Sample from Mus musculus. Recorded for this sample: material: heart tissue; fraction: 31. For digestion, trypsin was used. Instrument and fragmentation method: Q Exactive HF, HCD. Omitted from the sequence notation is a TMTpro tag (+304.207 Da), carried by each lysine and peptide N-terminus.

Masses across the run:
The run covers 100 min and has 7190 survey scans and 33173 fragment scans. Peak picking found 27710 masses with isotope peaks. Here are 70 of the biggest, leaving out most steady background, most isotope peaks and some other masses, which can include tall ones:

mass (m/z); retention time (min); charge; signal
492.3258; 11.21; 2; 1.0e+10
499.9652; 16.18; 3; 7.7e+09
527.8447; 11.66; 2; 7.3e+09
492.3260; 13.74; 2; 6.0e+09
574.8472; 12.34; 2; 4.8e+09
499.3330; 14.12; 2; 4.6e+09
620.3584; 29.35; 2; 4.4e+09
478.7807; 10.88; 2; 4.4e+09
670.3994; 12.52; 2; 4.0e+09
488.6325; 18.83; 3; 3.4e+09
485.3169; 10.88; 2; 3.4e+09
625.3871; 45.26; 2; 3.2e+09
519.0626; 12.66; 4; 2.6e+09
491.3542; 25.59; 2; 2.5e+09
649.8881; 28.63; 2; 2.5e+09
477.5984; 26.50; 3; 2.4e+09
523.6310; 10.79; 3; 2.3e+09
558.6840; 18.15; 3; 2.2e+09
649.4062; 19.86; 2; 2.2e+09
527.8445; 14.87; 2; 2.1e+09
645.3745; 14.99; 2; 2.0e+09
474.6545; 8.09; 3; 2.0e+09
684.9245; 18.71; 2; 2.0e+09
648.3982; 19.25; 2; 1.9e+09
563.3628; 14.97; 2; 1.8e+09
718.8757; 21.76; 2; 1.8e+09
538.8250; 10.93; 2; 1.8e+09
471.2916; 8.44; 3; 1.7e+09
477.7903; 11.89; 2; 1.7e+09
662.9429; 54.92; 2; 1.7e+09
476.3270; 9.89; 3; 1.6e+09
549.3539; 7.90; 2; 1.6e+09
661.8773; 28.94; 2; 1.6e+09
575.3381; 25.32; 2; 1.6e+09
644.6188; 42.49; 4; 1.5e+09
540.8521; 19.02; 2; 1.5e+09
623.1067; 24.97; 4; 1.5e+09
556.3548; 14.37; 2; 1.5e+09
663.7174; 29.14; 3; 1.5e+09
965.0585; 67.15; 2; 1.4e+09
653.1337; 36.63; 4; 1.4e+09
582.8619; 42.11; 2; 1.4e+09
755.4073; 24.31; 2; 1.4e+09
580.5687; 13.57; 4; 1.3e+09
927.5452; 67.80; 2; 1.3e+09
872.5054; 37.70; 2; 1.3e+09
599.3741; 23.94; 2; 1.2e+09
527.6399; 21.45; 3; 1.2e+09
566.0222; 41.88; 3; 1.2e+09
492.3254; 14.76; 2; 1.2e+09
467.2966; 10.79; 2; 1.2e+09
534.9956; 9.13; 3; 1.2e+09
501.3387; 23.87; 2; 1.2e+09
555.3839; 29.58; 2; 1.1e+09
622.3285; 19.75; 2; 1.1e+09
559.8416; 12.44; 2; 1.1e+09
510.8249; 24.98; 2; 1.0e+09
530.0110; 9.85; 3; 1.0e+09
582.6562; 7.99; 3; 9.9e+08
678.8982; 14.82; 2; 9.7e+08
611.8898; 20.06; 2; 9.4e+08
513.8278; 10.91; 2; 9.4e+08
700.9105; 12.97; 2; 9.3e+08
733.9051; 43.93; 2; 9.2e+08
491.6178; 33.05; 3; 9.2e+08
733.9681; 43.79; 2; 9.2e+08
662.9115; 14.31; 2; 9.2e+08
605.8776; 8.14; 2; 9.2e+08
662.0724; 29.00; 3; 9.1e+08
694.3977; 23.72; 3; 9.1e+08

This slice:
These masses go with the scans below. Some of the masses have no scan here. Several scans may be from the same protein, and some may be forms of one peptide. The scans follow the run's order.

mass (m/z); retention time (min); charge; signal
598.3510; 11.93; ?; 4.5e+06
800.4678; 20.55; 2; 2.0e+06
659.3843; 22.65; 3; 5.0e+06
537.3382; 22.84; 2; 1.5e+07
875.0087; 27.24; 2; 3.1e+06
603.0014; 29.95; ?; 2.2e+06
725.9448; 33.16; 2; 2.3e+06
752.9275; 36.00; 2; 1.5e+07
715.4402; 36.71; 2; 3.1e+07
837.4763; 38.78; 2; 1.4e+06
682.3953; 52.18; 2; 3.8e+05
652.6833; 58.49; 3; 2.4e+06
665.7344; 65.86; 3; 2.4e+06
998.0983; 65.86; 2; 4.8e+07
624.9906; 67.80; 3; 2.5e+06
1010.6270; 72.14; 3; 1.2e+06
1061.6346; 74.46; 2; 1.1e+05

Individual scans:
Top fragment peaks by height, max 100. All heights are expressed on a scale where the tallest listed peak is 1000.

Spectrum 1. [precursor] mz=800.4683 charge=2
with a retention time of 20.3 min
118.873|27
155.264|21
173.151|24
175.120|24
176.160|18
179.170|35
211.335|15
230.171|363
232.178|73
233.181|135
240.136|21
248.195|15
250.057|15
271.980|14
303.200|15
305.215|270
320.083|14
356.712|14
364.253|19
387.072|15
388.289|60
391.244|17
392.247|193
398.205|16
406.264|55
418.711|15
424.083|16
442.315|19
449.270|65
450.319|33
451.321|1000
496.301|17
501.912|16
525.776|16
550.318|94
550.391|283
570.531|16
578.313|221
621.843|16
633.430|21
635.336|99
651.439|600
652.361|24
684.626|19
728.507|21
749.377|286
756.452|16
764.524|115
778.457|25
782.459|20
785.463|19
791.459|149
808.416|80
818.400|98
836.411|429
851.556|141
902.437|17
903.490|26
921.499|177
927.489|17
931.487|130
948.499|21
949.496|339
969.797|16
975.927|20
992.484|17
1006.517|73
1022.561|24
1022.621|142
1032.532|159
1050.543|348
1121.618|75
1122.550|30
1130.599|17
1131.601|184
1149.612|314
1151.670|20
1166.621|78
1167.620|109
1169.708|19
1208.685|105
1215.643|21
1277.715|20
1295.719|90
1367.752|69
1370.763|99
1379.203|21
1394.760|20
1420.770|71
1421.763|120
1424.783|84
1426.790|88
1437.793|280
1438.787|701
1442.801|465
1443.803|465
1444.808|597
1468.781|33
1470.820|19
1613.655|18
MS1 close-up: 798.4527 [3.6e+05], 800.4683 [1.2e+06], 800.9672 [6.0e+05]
Explained peaks: 451.321 [y1 +K], 550.391 [y2 +V], 651.439 [y3 +T], 764.524 [y4 +I], 851.556 [y5 +S], 1022.621 [y7 +GN], 1151.670 [y8 +E], 1208.685 [y9 +G], 392.247 [b1 +S], 449.270 [b2 +G], 578.313 [b3 +E], 635.336 [b4 +G], 749.377 [b5 +N], 836.411 [b6 +S], 949.496 [b7 +I], 1050.543 [b8 +T], 1149.612 [b9 +V], 633.430 [y3-18], 818.400 [b6-18], 931.487 [b7-18], 1032.532 [b8-18], 1131.601 [b9-18], 364.253 [a1], 550.318 [a3], 808.416 [a6], 921.499 [a7], 1121.618 [a9], 791.459 [prec-18(2+)], 305.215 [tag ion]
Hits:
1. SGEGNSITVK (confident)
From: Multidrug resistance-associated protein 1 (Abcc1, O35379)

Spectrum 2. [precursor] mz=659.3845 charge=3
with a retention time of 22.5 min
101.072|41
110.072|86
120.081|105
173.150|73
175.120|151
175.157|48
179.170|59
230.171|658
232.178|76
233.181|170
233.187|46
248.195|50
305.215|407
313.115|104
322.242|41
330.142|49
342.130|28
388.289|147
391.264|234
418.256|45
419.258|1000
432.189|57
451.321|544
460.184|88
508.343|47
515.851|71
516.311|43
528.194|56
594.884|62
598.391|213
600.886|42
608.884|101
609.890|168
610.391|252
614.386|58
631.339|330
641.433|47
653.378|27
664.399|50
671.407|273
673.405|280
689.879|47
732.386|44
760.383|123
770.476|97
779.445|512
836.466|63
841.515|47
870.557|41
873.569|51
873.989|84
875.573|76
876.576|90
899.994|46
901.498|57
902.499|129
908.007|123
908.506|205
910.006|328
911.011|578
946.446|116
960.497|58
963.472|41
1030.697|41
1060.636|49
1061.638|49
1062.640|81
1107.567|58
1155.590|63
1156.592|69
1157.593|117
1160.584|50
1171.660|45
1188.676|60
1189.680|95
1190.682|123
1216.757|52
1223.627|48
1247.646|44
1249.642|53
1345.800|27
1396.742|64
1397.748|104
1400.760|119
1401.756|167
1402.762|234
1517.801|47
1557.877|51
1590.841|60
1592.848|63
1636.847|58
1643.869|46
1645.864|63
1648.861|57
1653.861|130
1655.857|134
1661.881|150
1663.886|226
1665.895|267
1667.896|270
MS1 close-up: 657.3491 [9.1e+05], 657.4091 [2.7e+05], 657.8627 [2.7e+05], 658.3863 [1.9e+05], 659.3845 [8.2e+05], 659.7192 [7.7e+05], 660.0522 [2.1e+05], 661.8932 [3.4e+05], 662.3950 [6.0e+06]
Explained peaks: 451.321 [y1 +K], 598.391 [y2 +F], 1030.697 [y3 +K], 515.851 [y3(2+)], 1216.757 [y5 +GE], 608.884 [y5(2+)], 1345.800 [y6 +E], 673.405 [y6(2+)], 1557.877 [y8 +PD], 779.445 [y8(2+)], 419.258 [b1 +N], 516.311 [b2 +P], 631.339 [b3 +D], 760.383 [b4 +E], 946.446 [b6 +GE], 689.879 [b7(2+) +K], 664.399 [y6-18(2+)], 391.264 [a1], 732.386 [a4], 653.378 [prec-18(3+)], 342.130 [internal-PDE], 528.194 [internal-PDEGE], 960.497 [internal-PDEGEK], 120.081 [immonium F], 305.215 [tag ion]
Hits:
1. NPDEGEKFK (confident)
From: DnaJ homolog subfamily A member 4 (Dnaja4, Q9JMC3)

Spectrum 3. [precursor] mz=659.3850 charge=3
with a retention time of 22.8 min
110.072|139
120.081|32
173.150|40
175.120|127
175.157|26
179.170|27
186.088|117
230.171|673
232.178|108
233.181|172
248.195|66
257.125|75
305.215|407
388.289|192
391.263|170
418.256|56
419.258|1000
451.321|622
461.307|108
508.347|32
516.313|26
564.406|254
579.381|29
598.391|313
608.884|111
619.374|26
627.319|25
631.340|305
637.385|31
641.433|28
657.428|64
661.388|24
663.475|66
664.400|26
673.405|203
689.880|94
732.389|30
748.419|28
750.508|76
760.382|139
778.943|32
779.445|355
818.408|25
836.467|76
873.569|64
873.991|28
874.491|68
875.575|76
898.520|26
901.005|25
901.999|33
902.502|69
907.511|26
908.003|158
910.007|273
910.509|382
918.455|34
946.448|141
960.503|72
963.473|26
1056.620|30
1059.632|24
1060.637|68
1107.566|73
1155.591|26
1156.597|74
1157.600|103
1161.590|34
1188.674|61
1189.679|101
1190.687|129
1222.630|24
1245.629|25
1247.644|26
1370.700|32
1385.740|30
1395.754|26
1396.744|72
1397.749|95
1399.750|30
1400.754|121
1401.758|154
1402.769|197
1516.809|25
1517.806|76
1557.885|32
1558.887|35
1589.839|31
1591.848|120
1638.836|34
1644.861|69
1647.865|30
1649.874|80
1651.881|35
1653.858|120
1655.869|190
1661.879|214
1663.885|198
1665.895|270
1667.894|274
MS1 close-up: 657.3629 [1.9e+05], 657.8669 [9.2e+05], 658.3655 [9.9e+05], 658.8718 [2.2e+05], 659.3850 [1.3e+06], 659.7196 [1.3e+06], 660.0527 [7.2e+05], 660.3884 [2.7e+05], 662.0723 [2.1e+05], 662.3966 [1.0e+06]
The same precursor as scan 2 and at about the same time. Shared peaks include scan 2's b6, b7(2+), y1, y2, y5(2+), y6(2+), y8 and y8(2+).
Explained peaks: 451.321 [y1 +K], 598.391 [y2 +F], 608.884 [y5(2+) +GEK], 673.405 [y6(2+) +E], 1557.885 [y8 +PD], 779.445 [y8(2+)], 419.258 [b1 +N], 516.313 [b2 +P], 631.340 [b3 +D], 760.382 [b4 +E], 946.448 [b6 +GE], 689.880 [b7(2+) +K], 664.400 [y6-18(2+)], 391.263 [a1], 732.389 [a4], 918.455 [a6], 619.374 [internal-GEK], 748.419 [internal-EGEK], 960.503 [internal-PDEGEK], 120.081 [immonium F], 305.215 [tag ion], 1558.887 [y8 13C]
Hits:
1. NPDEGEKFK (confident)
From: DnaJ homolog subfamily A member 4 (Dnaja4, Q9JMC3)

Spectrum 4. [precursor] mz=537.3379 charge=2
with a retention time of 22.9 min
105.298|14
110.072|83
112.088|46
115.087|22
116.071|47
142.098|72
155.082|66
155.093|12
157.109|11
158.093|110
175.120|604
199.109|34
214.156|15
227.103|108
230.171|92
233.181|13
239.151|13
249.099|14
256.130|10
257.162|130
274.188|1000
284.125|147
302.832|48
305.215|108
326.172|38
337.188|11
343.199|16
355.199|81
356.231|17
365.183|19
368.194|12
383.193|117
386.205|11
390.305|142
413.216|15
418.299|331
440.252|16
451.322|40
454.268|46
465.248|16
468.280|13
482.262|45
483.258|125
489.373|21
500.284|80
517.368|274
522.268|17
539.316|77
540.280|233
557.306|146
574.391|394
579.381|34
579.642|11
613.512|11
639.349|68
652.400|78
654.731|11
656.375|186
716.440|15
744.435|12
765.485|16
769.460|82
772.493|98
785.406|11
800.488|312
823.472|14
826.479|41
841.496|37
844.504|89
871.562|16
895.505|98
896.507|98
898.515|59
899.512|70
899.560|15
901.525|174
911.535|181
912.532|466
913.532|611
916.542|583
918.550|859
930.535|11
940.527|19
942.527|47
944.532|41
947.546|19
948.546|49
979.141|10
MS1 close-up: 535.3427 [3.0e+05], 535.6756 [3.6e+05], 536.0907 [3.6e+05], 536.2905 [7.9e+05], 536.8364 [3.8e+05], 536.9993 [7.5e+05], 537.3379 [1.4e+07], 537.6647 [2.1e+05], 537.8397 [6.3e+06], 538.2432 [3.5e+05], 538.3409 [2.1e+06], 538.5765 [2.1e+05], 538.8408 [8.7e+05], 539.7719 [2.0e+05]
Explained peaks: 175.120 [y1 +R], 274.188 [y2 +V], 500.284 [y4 +PE], 557.306 [y5 +G], 656.375 [y6 +V], 418.299 [b1 +L], 517.368 [b2 +V], 574.391 [b3 +G], 800.488 [b5 +PE], 899.560 [b6 +V], 157.109 [y1-18], 158.093 [y1-17], 257.162 [y2-17], 386.205 [y3-17], 483.258 [y4-17], 540.280 [y5-17], 639.349 [y6-17], 390.305 [a1], 489.373 [a2], 772.493 [a5], 871.562 [a6], 155.082 [internal-GP], 199.109 [internal-PE-28], 227.103 [internal-PE], 284.125 [internal-GPE], 326.172 [internal-PEV], 383.193 [internal-VGPE], 112.088 [immonium R-17], 305.215 [tag ion]
Hits:
1. LVGPEVR (confident)
From: Procollagen-lysine,2-oxoglutarate 5-dioxygenase 1 (Plod1, Q9R0E2)

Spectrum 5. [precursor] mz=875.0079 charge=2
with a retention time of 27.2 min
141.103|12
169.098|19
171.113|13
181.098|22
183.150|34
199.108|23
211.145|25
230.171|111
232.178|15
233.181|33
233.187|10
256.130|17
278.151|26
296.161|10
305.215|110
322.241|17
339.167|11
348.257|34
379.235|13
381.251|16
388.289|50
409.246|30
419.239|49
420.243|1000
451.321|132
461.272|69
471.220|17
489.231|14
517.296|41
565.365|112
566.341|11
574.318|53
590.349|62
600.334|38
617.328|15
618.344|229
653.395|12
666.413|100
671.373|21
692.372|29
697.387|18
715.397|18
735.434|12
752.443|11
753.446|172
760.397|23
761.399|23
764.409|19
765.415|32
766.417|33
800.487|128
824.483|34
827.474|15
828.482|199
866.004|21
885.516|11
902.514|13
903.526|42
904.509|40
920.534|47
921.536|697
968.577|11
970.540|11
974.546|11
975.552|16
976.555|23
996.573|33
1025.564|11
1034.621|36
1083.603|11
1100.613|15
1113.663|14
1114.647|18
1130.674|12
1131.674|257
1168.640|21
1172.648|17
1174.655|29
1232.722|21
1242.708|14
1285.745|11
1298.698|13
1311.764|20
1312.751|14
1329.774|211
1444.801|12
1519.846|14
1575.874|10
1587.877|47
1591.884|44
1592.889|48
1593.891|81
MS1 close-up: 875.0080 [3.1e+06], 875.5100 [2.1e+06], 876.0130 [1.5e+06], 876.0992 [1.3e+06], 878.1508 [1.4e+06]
Explained peaks: 451.321 [y1 +K], 565.365 [y2 +N], 666.413 [y3 +T], 753.446 [y4 +S], 824.483 [y5 +A], 921.536 [y6 +P], 461.272 [y6(2+)], 1034.621 [y7 +L], 1131.674 [y8 +P], 566.341 [y8(2+)], 1232.722 [y9 +T], 1329.774 [y10 +P], 420.243 [b1 +D], 517.296 [b2 +P], 618.344 [b3 +T], 715.397 [b4 +P], 828.482 [b5 +L], 996.573 [b7 +PA], 1083.603 [b8 +S], 1298.698 [b10 +TN], 735.434 [y4-18], 903.526 [y6-18], 904.509 [y6-17], 1113.663 [y8-18], 1114.647 [y8-17], 1311.764 [y10-18], 1312.751 [y10-17], 600.334 [b3-18], 697.387 [b4-18], 590.349 [a3], 800.487 [a5], 968.577 [a7], 866.004 [prec-18(2+)], 141.103 [internal-PA-28], 169.098 [internal-PA], 171.113 [internal-PT-28], 181.098 [internal-PT-18], 183.150 [internal-PL-28], 199.108 [internal-PT], 211.145 [internal-PL], 256.130 [internal-PAS], 278.151 [internal-PTP-18], 296.161 [internal-PTP], 379.235 [internal-PLPA], 409.246 [internal-PTPL], 471.220 [internal-PASTN], 305.215 [tag ion]
Hits:
1. DPTPLPASTNK (confident)
From: Cardiac-enriched FHL2-interacting protein (CEFIP, D3Z1D3)

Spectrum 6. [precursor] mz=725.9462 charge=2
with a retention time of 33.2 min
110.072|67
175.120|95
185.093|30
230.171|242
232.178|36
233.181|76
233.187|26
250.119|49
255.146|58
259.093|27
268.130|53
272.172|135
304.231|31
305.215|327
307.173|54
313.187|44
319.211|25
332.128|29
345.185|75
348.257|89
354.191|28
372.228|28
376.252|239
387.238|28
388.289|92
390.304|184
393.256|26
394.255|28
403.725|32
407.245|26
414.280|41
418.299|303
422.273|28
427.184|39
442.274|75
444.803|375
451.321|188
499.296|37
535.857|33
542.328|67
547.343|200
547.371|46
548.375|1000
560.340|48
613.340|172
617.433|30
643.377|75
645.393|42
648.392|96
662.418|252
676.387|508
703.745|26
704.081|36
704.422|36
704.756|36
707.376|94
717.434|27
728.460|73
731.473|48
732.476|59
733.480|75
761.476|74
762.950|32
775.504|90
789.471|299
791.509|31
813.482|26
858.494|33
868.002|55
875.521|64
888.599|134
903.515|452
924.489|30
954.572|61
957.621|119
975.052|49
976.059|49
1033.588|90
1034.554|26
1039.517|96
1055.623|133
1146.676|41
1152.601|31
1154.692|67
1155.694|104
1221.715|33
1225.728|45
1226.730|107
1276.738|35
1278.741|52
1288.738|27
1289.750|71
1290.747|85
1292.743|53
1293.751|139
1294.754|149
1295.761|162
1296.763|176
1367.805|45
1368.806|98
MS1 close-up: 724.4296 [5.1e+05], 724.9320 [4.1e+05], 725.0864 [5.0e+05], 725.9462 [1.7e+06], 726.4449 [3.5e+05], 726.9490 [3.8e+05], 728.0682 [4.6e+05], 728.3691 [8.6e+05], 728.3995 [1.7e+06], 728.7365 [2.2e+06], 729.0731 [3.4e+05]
Explained peaks: 451.321 [y1 +K], 548.375 [y2 +P], 662.418 [y3 +N], 775.504 [y4 +I], 1033.588 [y6 +EE], 418.299 [b1 +I], 547.343 [b2 +E], 676.387 [b3 +E], 789.471 [b4 +I], 903.515 [b5 +N], 645.393 [y3-17], 390.304 [a1], 648.392 [a3], 761.476 [a4], 875.521 [a5], 717.434 [prec-17(2+)], 305.215 [tag ion]
Hits:
1. IEEINPK (confident)
From: Tetratricopeptide repeat protein 12 (Ttc12, Q8BW49)
Likely co-fragmented peptide: APSM(+15.99)VAAAVTYSKPR [z=3] - 175.120 [y1], 272.172 [y2], 560.340 [b3], 707.376 [b4], 791.509 [y4], 954.572 [y5], 1055.623 [y6], 1154.692 [y7], 1225.728 [y8], 1296.763 [y9], 1367.805 [y10]

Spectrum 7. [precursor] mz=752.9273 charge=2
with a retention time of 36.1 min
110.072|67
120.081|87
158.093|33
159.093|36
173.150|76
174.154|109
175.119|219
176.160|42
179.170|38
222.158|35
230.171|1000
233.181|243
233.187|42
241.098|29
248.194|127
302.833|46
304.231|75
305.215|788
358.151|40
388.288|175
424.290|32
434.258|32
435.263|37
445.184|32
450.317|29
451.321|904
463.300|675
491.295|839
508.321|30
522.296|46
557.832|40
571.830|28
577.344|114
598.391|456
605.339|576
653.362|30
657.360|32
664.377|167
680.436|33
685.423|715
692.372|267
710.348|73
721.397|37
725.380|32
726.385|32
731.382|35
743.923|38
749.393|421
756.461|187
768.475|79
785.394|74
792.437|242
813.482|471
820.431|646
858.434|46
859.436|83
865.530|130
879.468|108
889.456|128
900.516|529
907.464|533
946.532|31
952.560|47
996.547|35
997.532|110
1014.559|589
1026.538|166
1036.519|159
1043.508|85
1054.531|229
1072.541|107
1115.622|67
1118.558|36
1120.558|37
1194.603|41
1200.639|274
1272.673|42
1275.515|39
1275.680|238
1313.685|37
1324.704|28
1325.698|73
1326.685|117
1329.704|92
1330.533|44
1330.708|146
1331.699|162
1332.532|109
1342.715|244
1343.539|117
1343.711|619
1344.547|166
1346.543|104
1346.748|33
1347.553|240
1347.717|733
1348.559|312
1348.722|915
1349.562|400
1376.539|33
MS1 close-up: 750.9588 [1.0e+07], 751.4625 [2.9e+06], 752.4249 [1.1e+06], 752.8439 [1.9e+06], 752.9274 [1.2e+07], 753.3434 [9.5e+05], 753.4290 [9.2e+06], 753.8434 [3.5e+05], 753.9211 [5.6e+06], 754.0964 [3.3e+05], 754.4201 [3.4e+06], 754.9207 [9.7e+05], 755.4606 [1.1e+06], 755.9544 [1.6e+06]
Explained peaks: 451.321 [y1 +K], 598.391 [y2 +F], 685.423 [y3 +S], 756.461 [y4 +A], 813.482 [y5 +G], 900.516 [y6 +S], 1014.559 [y7 +N], 491.295 [b1 +W], 605.339 [b2 +N], 692.372 [b3 +S], 749.393 [b4 +G], 820.431 [b5 +A], 907.464 [b6 +S], 1054.531 [b7 +F], 996.547 [y7-18], 997.532 [y7-17], 731.382 [b4-18], 889.456 [b6-18], 1036.519 [b7-18], 463.300 [a1], 577.344 [a2], 664.377 [a3], 721.397 [a4], 792.437 [a5], 879.468 [a6], 1026.538 [a7], 743.923 [prec-18(2+)], 120.081 [immonium F], 159.093 [immonium W], 305.215 [tag ion]
Hits:
1. WNSGASFK (confident)
From: Ig alpha chain C region (P01878)

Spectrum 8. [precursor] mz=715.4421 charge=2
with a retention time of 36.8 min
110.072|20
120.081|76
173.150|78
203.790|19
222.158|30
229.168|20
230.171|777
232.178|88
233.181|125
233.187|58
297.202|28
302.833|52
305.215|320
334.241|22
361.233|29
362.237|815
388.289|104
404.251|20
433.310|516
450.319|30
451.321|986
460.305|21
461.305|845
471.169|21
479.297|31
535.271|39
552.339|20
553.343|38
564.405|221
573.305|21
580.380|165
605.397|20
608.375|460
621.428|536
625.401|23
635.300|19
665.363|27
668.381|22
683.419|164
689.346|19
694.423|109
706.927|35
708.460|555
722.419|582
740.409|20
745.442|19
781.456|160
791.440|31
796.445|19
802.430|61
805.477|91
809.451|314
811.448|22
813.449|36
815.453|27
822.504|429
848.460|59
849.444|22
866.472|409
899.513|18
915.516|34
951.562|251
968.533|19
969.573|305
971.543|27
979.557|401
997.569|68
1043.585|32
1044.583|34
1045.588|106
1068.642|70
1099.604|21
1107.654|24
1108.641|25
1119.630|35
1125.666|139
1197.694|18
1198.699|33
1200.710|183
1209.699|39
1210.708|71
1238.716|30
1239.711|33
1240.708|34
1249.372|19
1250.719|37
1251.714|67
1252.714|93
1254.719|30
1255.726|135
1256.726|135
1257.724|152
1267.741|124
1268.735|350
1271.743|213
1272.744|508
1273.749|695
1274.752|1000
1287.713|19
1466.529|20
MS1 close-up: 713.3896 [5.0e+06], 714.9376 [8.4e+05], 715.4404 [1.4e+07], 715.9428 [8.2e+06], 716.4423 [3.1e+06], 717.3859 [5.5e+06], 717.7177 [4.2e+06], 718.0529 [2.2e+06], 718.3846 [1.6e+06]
Explained peaks: 451.321 [y1 +K], 564.405 [y2 +L], 621.428 [y3 +G], 708.460 [y4 +S], 822.504 [y5 +N], 969.573 [y6 +F], 1068.642 [y7 +V], 362.237 [b1 +G], 461.305 [b2 +V], 608.375 [b3 +F], 722.419 [b4 +N], 809.451 [b5 +S], 866.472 [b6 +G], 979.557 [b7 +L], 805.477 [y5-17], 951.562 [y6-18], 791.440 [b5-18], 848.460 [b6-18], 849.444 [b6-17], 334.241 [a1], 433.310 [a2], 580.380 [a3], 694.423 [a4], 781.456 [a5], 706.927 [prec-17(2+)], 120.081 [immonium F], 305.215 [tag ion]
Hits:
1. GVFNSGLK (confident)
From: Succinate--CoA ligase [GDP-forming] subunit beta, mitochondrial (Suclg2, Q9Z2I8)

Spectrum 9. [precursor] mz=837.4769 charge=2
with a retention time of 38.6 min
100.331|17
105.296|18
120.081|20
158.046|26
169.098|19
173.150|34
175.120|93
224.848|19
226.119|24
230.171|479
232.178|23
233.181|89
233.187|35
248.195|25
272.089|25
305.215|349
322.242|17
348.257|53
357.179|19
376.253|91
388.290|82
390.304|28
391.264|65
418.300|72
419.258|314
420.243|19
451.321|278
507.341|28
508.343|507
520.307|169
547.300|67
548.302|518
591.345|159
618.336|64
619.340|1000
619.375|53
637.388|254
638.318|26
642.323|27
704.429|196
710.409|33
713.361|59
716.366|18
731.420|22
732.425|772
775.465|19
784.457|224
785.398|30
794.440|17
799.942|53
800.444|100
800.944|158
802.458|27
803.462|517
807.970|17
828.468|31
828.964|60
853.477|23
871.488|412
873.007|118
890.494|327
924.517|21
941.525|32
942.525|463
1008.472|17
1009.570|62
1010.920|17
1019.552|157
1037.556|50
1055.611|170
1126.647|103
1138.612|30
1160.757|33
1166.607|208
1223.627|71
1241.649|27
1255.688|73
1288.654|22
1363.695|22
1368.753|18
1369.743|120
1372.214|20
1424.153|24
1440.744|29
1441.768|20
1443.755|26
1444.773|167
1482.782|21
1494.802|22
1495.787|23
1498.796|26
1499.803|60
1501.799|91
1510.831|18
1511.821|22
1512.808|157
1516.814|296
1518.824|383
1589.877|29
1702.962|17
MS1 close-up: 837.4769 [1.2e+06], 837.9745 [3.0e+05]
Explained peaks: 451.321 [y1 +K], 508.343 [y2 +G], 637.388 [y3 +E], 784.457 [y4 +F], 871.488 [y5 +S], 942.525 [y6 +A], 1055.611 [y7 +I], 1126.647 [y8 +A], 1255.688 [y9 +E], 419.258 [b1 +N], 548.302 [b2 +E], 619.340 [b3 +A], 732.425 [b4 +I], 803.462 [b5 +A], 890.494 [b6 +S], 1037.556 [b7 +F], 1166.607 [b8 +E], 1223.627 [b9 +G], 619.375 [y3-18], 853.477 [y5-18], 924.517 [y6-18], 1019.552 [b7-18], 391.264 [a1], 520.307 [a2], 591.345 [a3], 704.429 [a4], 775.465 [a5], 1009.570 [a7], 1138.612 [a8], 828.468 [prec-18(2+)], 828.964 [prec-17(2+)], 120.081 [immonium F], 305.215 [tag ion]
Hits:
1. NEAIASFEGK (confident)
From: RUN and FYVE domain-containing protein 1 (Rufy1, Q8BIJ7)

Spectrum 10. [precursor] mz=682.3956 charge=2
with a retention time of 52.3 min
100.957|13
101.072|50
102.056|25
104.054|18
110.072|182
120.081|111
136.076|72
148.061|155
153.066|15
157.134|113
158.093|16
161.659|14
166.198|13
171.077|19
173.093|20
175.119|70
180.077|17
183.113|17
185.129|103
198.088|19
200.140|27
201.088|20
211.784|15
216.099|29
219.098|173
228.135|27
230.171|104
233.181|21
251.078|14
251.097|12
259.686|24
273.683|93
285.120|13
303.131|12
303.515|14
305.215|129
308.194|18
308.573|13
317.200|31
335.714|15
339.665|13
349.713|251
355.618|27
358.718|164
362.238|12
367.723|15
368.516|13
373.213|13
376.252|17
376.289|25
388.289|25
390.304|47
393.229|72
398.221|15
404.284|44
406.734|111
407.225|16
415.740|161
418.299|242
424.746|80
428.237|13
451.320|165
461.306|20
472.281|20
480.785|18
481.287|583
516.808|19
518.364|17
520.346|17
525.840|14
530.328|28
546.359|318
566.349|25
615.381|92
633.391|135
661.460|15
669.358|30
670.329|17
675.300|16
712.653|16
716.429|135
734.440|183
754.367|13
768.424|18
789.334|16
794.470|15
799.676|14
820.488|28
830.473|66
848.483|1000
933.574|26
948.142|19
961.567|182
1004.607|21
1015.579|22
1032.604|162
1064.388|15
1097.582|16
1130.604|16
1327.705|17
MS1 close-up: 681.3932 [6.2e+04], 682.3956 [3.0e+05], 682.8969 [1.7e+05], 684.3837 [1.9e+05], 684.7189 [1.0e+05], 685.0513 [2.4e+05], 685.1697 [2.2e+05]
Explained peaks: 148.061 [y1 +E], 219.098 [y2 +A], 418.299 [b1 +L], 546.359 [b2 +Q], 633.391 [b3 +S], 734.440 [b4 +T], 848.483 [b5 +N], 961.567 [b6 +L], 1032.604 [b7 +A], 201.088 [y2-18], 615.381 [b3-18], 716.429 [b4-18], 830.473 [b5-18], 1015.579 [b7-17], 390.304 [a1], 518.364 [a2], 820.488 [a5], 933.574 [a6], 1004.607 [a7], 157.134 [internal-LA-28], 185.129 [internal-LA], 198.088 [internal-QS-18], 200.140 [internal-NL-28], 216.099 [internal-QS], 228.135 [internal-NL], 285.120 [internal-STN-18], 303.131 [internal-STN], 101.072 [immonium Q], 102.056 [immonium E], 305.215 [tag ion]
Hits:
1. LQSTNLALAE (confident)
From: BAG family molecular chaperone regulator 1 (Bag1, Q60739)

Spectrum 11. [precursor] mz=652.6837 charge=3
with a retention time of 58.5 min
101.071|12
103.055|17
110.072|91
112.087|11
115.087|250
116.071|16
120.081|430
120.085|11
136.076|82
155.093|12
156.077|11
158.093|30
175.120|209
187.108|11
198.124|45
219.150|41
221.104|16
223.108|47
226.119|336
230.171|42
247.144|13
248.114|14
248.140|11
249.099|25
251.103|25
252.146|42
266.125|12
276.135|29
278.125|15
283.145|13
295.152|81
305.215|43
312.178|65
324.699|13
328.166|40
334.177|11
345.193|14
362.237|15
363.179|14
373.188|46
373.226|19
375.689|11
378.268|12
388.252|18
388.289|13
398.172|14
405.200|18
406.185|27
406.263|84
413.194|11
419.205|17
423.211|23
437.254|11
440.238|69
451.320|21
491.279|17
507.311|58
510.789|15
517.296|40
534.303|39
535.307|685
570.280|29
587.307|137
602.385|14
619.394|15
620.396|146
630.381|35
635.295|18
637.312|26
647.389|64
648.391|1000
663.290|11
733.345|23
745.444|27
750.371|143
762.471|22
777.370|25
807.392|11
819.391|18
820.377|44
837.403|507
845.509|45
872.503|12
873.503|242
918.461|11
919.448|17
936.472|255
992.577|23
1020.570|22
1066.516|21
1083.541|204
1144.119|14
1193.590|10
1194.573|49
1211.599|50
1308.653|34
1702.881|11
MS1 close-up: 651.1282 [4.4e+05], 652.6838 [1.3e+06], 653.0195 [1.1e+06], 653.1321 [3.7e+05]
Explained peaks: 175.120 [y1 +R], 312.178 [y2 +H], 440.238 [y3 +Q], 587.307 [y4 +F], 750.371 [y5 +Y], 375.689 [y5(2+)], 837.403 [y6 +S], 419.205 [y6(2+)], 936.472 [y7 +V], 1083.541 [y8 +F], 1211.599 [y9 +Q], 1308.653 [y10 +P], 406.263 [b1 +T], 535.307 [b2 +E], 648.391 [b3 +L], 745.444 [b4 +P], 873.503 [b5 +Q], 1020.570 [b6 +F], 158.093 [y1-17], 295.152 [y2-17], 423.211 [y3-17], 570.280 [y4-17], 733.345 [y5-17], 819.391 [y6-18], 820.377 [y6-17], 918.461 [y7-18], 919.448 [y7-17], 1066.516 [y8-17], 1193.590 [y9-18], 1194.573 [y9-17], 517.296 [b2-18], 630.381 [b3-18], 378.268 [a1], 507.311 [a2], 620.396 [a3], 845.509 [a5], 992.577 [a6], 187.108 [internal-VS], 198.124 [internal-PQ-28], 219.150 [internal-FV-28], 223.108 [internal-SY-28], 226.119 [internal-PQ], 247.144 [internal-FV], 248.140 [internal-QF-28], 251.103 [internal-SY], 266.125 [internal-QH], 276.135 [internal-QF], 334.177 [internal-FVS], 373.188 [internal-PQF], 398.172 [internal-SYF], 413.194 [internal-FQH], 101.071 [immonium Q], 110.072 [immonium H], 112.087 [immonium R-17], 120.081 [immonium F], 136.076 [immonium Y], 305.215 [tag ion]
Hits:
1. TELPQFVSYFQHR (confident)
From: Tubulin--tyrosine ligase-like protein 12 (Ttll12, Q3UDE2)

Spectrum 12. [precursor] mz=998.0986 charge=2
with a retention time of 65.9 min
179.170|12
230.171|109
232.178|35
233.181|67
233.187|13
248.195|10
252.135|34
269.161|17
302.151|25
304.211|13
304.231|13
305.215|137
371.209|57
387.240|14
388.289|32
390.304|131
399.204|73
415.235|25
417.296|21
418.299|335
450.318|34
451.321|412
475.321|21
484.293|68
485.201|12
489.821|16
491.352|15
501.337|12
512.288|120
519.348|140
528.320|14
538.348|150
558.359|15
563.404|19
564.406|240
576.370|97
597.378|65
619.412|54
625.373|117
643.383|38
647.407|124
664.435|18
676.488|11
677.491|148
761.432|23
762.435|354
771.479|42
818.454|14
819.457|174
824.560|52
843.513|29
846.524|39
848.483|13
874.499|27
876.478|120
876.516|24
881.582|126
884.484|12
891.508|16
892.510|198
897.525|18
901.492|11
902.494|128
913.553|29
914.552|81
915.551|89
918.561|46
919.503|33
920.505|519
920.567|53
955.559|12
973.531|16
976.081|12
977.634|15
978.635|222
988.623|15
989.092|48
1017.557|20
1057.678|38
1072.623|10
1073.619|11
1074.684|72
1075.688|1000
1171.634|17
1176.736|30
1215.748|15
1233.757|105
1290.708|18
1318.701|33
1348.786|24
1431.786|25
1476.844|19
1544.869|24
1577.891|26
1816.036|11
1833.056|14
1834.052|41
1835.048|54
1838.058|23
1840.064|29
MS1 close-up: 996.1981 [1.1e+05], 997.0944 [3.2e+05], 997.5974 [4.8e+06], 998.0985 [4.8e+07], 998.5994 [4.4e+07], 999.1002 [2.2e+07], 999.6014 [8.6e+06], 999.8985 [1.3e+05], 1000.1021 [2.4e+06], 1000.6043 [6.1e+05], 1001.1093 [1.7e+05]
Explained peaks: 451.321 [y1 +K], 564.406 [y2 +L], 677.491 [y3 +L], 824.560 [y4 +F], 881.582 [y5 +G], 978.635 [y6 +P], 1075.688 [y7 +P], 538.348 [y7(2+)], 1176.736 [y8 +T], 1233.757 [y9 +G], 1348.786 [y10 +D], 1476.844 [y12 +GA], 1577.891 [y13 +T], 418.299 [b1 +L], 519.348 [b2 +T], 576.370 [b3 +G], 647.407 [b4 +A], 762.435 [b5 +D], 819.457 [b6 +G], 920.505 [b7 +T], 1017.557 [b8 +P], 1171.634 [b10 +PG], 1318.701 [b11 +F], 1431.786 [b12 +L], 1544.869 [b13 +L], 1215.748 [y9-18], 501.337 [b2-18], 558.359 [b3-18], 902.494 [b7-18], 390.304 [a1], 491.352 [a2], 619.412 [a4], 892.510 [a7], 1290.708 [a11], 989.092 [prec-18(2+)], 252.135 [internal-PPG], 302.151 [internal-PGF], 399.204 [internal-PPGF], 415.235 [internal-PGFL], 512.288 [internal-PPGFL], 528.320 [internal-PGFLL], 625.373 [internal-PPGFLL], 305.215 [tag ion]
Hits:
1. LTGADGTPPGFLLK (confident)
From: Mitochondrial 2-oxoglutarate/malate carrier protein (Slc25a11, Q9CR62)

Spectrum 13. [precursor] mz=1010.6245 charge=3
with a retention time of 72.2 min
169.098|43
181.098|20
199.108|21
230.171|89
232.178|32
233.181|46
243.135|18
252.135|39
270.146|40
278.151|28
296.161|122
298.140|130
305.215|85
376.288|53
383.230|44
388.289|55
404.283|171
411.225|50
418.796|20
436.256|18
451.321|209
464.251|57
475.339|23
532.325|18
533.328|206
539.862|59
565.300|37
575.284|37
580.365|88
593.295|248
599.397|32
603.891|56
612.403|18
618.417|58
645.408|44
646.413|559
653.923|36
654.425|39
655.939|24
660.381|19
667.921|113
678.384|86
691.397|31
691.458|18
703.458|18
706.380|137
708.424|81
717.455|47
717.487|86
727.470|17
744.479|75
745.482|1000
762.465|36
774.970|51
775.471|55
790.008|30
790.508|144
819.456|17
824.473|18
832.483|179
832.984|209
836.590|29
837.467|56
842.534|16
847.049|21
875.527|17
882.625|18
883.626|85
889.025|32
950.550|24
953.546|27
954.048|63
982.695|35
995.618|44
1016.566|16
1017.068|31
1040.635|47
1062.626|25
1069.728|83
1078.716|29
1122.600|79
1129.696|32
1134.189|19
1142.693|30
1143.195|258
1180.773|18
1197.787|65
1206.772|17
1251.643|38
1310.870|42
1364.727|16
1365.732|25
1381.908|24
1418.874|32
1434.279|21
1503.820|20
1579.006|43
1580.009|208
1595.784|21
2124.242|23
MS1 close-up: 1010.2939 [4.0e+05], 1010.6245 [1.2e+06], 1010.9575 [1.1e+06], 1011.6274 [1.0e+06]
Explained peaks: 451.321 [y1 +K], 883.626 [y2 +K], 982.695 [y3 +V], 1069.728 [y4 +S], 1197.787 [y5 +Q], 599.397 [y5(2+)], 1310.870 [y6 +I], 655.939 [y6(2+)], 1381.908 [y7 +A], 691.458 [y7(2+)], 1580.009 [y9 +PT], 790.508 [y9(2+)], 847.049 [y10(2+) +I], 995.618 [y13(2+) +PAE], 1143.195 [y16(2+) +PPT], 404.283 [b1 +V], 533.328 [b2 +E], 646.413 [b3 +L], 745.482 [b4 +V], 842.534 [b5 +P], 1040.635 [b7 +PT], 1134.189 [y16-18(2+)], 727.470 [b4-18], 376.288 [a1], 618.417 [a3], 717.487 [a4], 169.098 [internal-PA], 181.098 [internal-PT-18], 199.108 [internal-PT], 243.135 [internal-EL], 252.135 [internal-TPA-18], 270.146 [internal-TPA], 278.151 [internal-PPT-18], 296.161 [internal-PPT], 298.140 [internal-PAE], 383.230 [internal-IPTA], 411.225 [internal-PAEI], 464.251 [internal-PPTPA], 593.295 [internal-PPTPAE], 305.215 [tag ion]
Hits:
1. VELVPPTPAEIPTAIQSVKK (confident)
From: ATP synthase F(0) complex subunit g, mitochondrial (Atp5mg, Q9CPQ8)

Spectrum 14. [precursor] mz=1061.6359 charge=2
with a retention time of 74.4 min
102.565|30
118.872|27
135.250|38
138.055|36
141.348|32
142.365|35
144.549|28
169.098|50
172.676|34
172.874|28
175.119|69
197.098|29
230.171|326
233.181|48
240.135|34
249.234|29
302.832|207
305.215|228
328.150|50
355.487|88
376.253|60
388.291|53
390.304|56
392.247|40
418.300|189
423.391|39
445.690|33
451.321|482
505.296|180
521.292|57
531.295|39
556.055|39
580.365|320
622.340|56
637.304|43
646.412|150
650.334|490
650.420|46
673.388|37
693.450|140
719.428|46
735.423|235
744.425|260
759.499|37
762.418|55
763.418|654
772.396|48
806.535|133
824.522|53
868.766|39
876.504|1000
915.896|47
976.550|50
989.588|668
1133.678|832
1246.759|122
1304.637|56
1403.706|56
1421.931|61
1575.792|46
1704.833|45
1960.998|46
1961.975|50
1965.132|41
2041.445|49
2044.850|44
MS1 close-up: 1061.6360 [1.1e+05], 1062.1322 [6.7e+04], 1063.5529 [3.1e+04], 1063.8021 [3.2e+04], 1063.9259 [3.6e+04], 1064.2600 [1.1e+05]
Explained peaks: 451.321 [y1 +K], 580.365 [y2 +E], 693.450 [y3 +I], 806.535 [y4 +I], 1133.678 [y7 +PTE], 1246.759 [y8 +I], 392.247 [b1 +S], 521.292 [b2 +E], 650.334 [b3 +E], 763.418 [b4 +I], 876.504 [b5 +L], 989.588 [b6 +I], 622.340 [a3], 735.423 [a4], 328.150 [internal-PTE], 305.215 [tag ion]
Hits:
1. SEEILIPTEIIEK (confident)
From: C3H1-type domain-containing protein (Zc3h7a, Q3UBH9)

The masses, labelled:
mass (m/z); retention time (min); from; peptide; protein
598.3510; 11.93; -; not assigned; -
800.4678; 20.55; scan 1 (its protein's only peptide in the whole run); SGEGNSITVK; Abcc1 (rests on one peptide)
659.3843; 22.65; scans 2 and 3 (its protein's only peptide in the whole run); NPDEGEKFK; Dnaja4 (rests on one peptide)
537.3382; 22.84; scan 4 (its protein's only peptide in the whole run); LVGPEVR; Plod1 (rests on one peptide)
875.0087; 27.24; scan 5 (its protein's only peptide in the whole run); DPTPLPASTNK; CEFIP (rests on one peptide)
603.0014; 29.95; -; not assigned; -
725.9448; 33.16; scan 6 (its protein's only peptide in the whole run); IEEINPK; Ttc12 (rests on one peptide)
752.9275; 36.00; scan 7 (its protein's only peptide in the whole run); WNSGASFK; Ig alpha chain C region (P01878) (rests on one peptide)
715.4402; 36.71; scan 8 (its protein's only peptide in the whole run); GVFNSGLK; Suclg2 (rests on one peptide)
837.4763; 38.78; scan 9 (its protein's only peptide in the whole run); NEAIASFEGK; Rufy1 (rests on one peptide)
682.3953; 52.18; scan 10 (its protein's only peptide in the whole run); LQSTNLALAE; Bag1 (rests on one peptide)
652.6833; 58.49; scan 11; TELPQFVSYFQHR; Ttll12
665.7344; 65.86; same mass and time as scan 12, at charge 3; LTGADGTPPGFLLK; Slc25a11
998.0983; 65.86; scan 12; LTGADGTPPGFLLK; Slc25a11
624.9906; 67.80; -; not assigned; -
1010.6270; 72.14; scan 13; VELVPPTPAEIPTAIQSVKK; Atp5mg
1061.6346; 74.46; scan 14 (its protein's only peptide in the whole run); SEEILIPTEIIEK; Zc3h7a (rests on one peptide)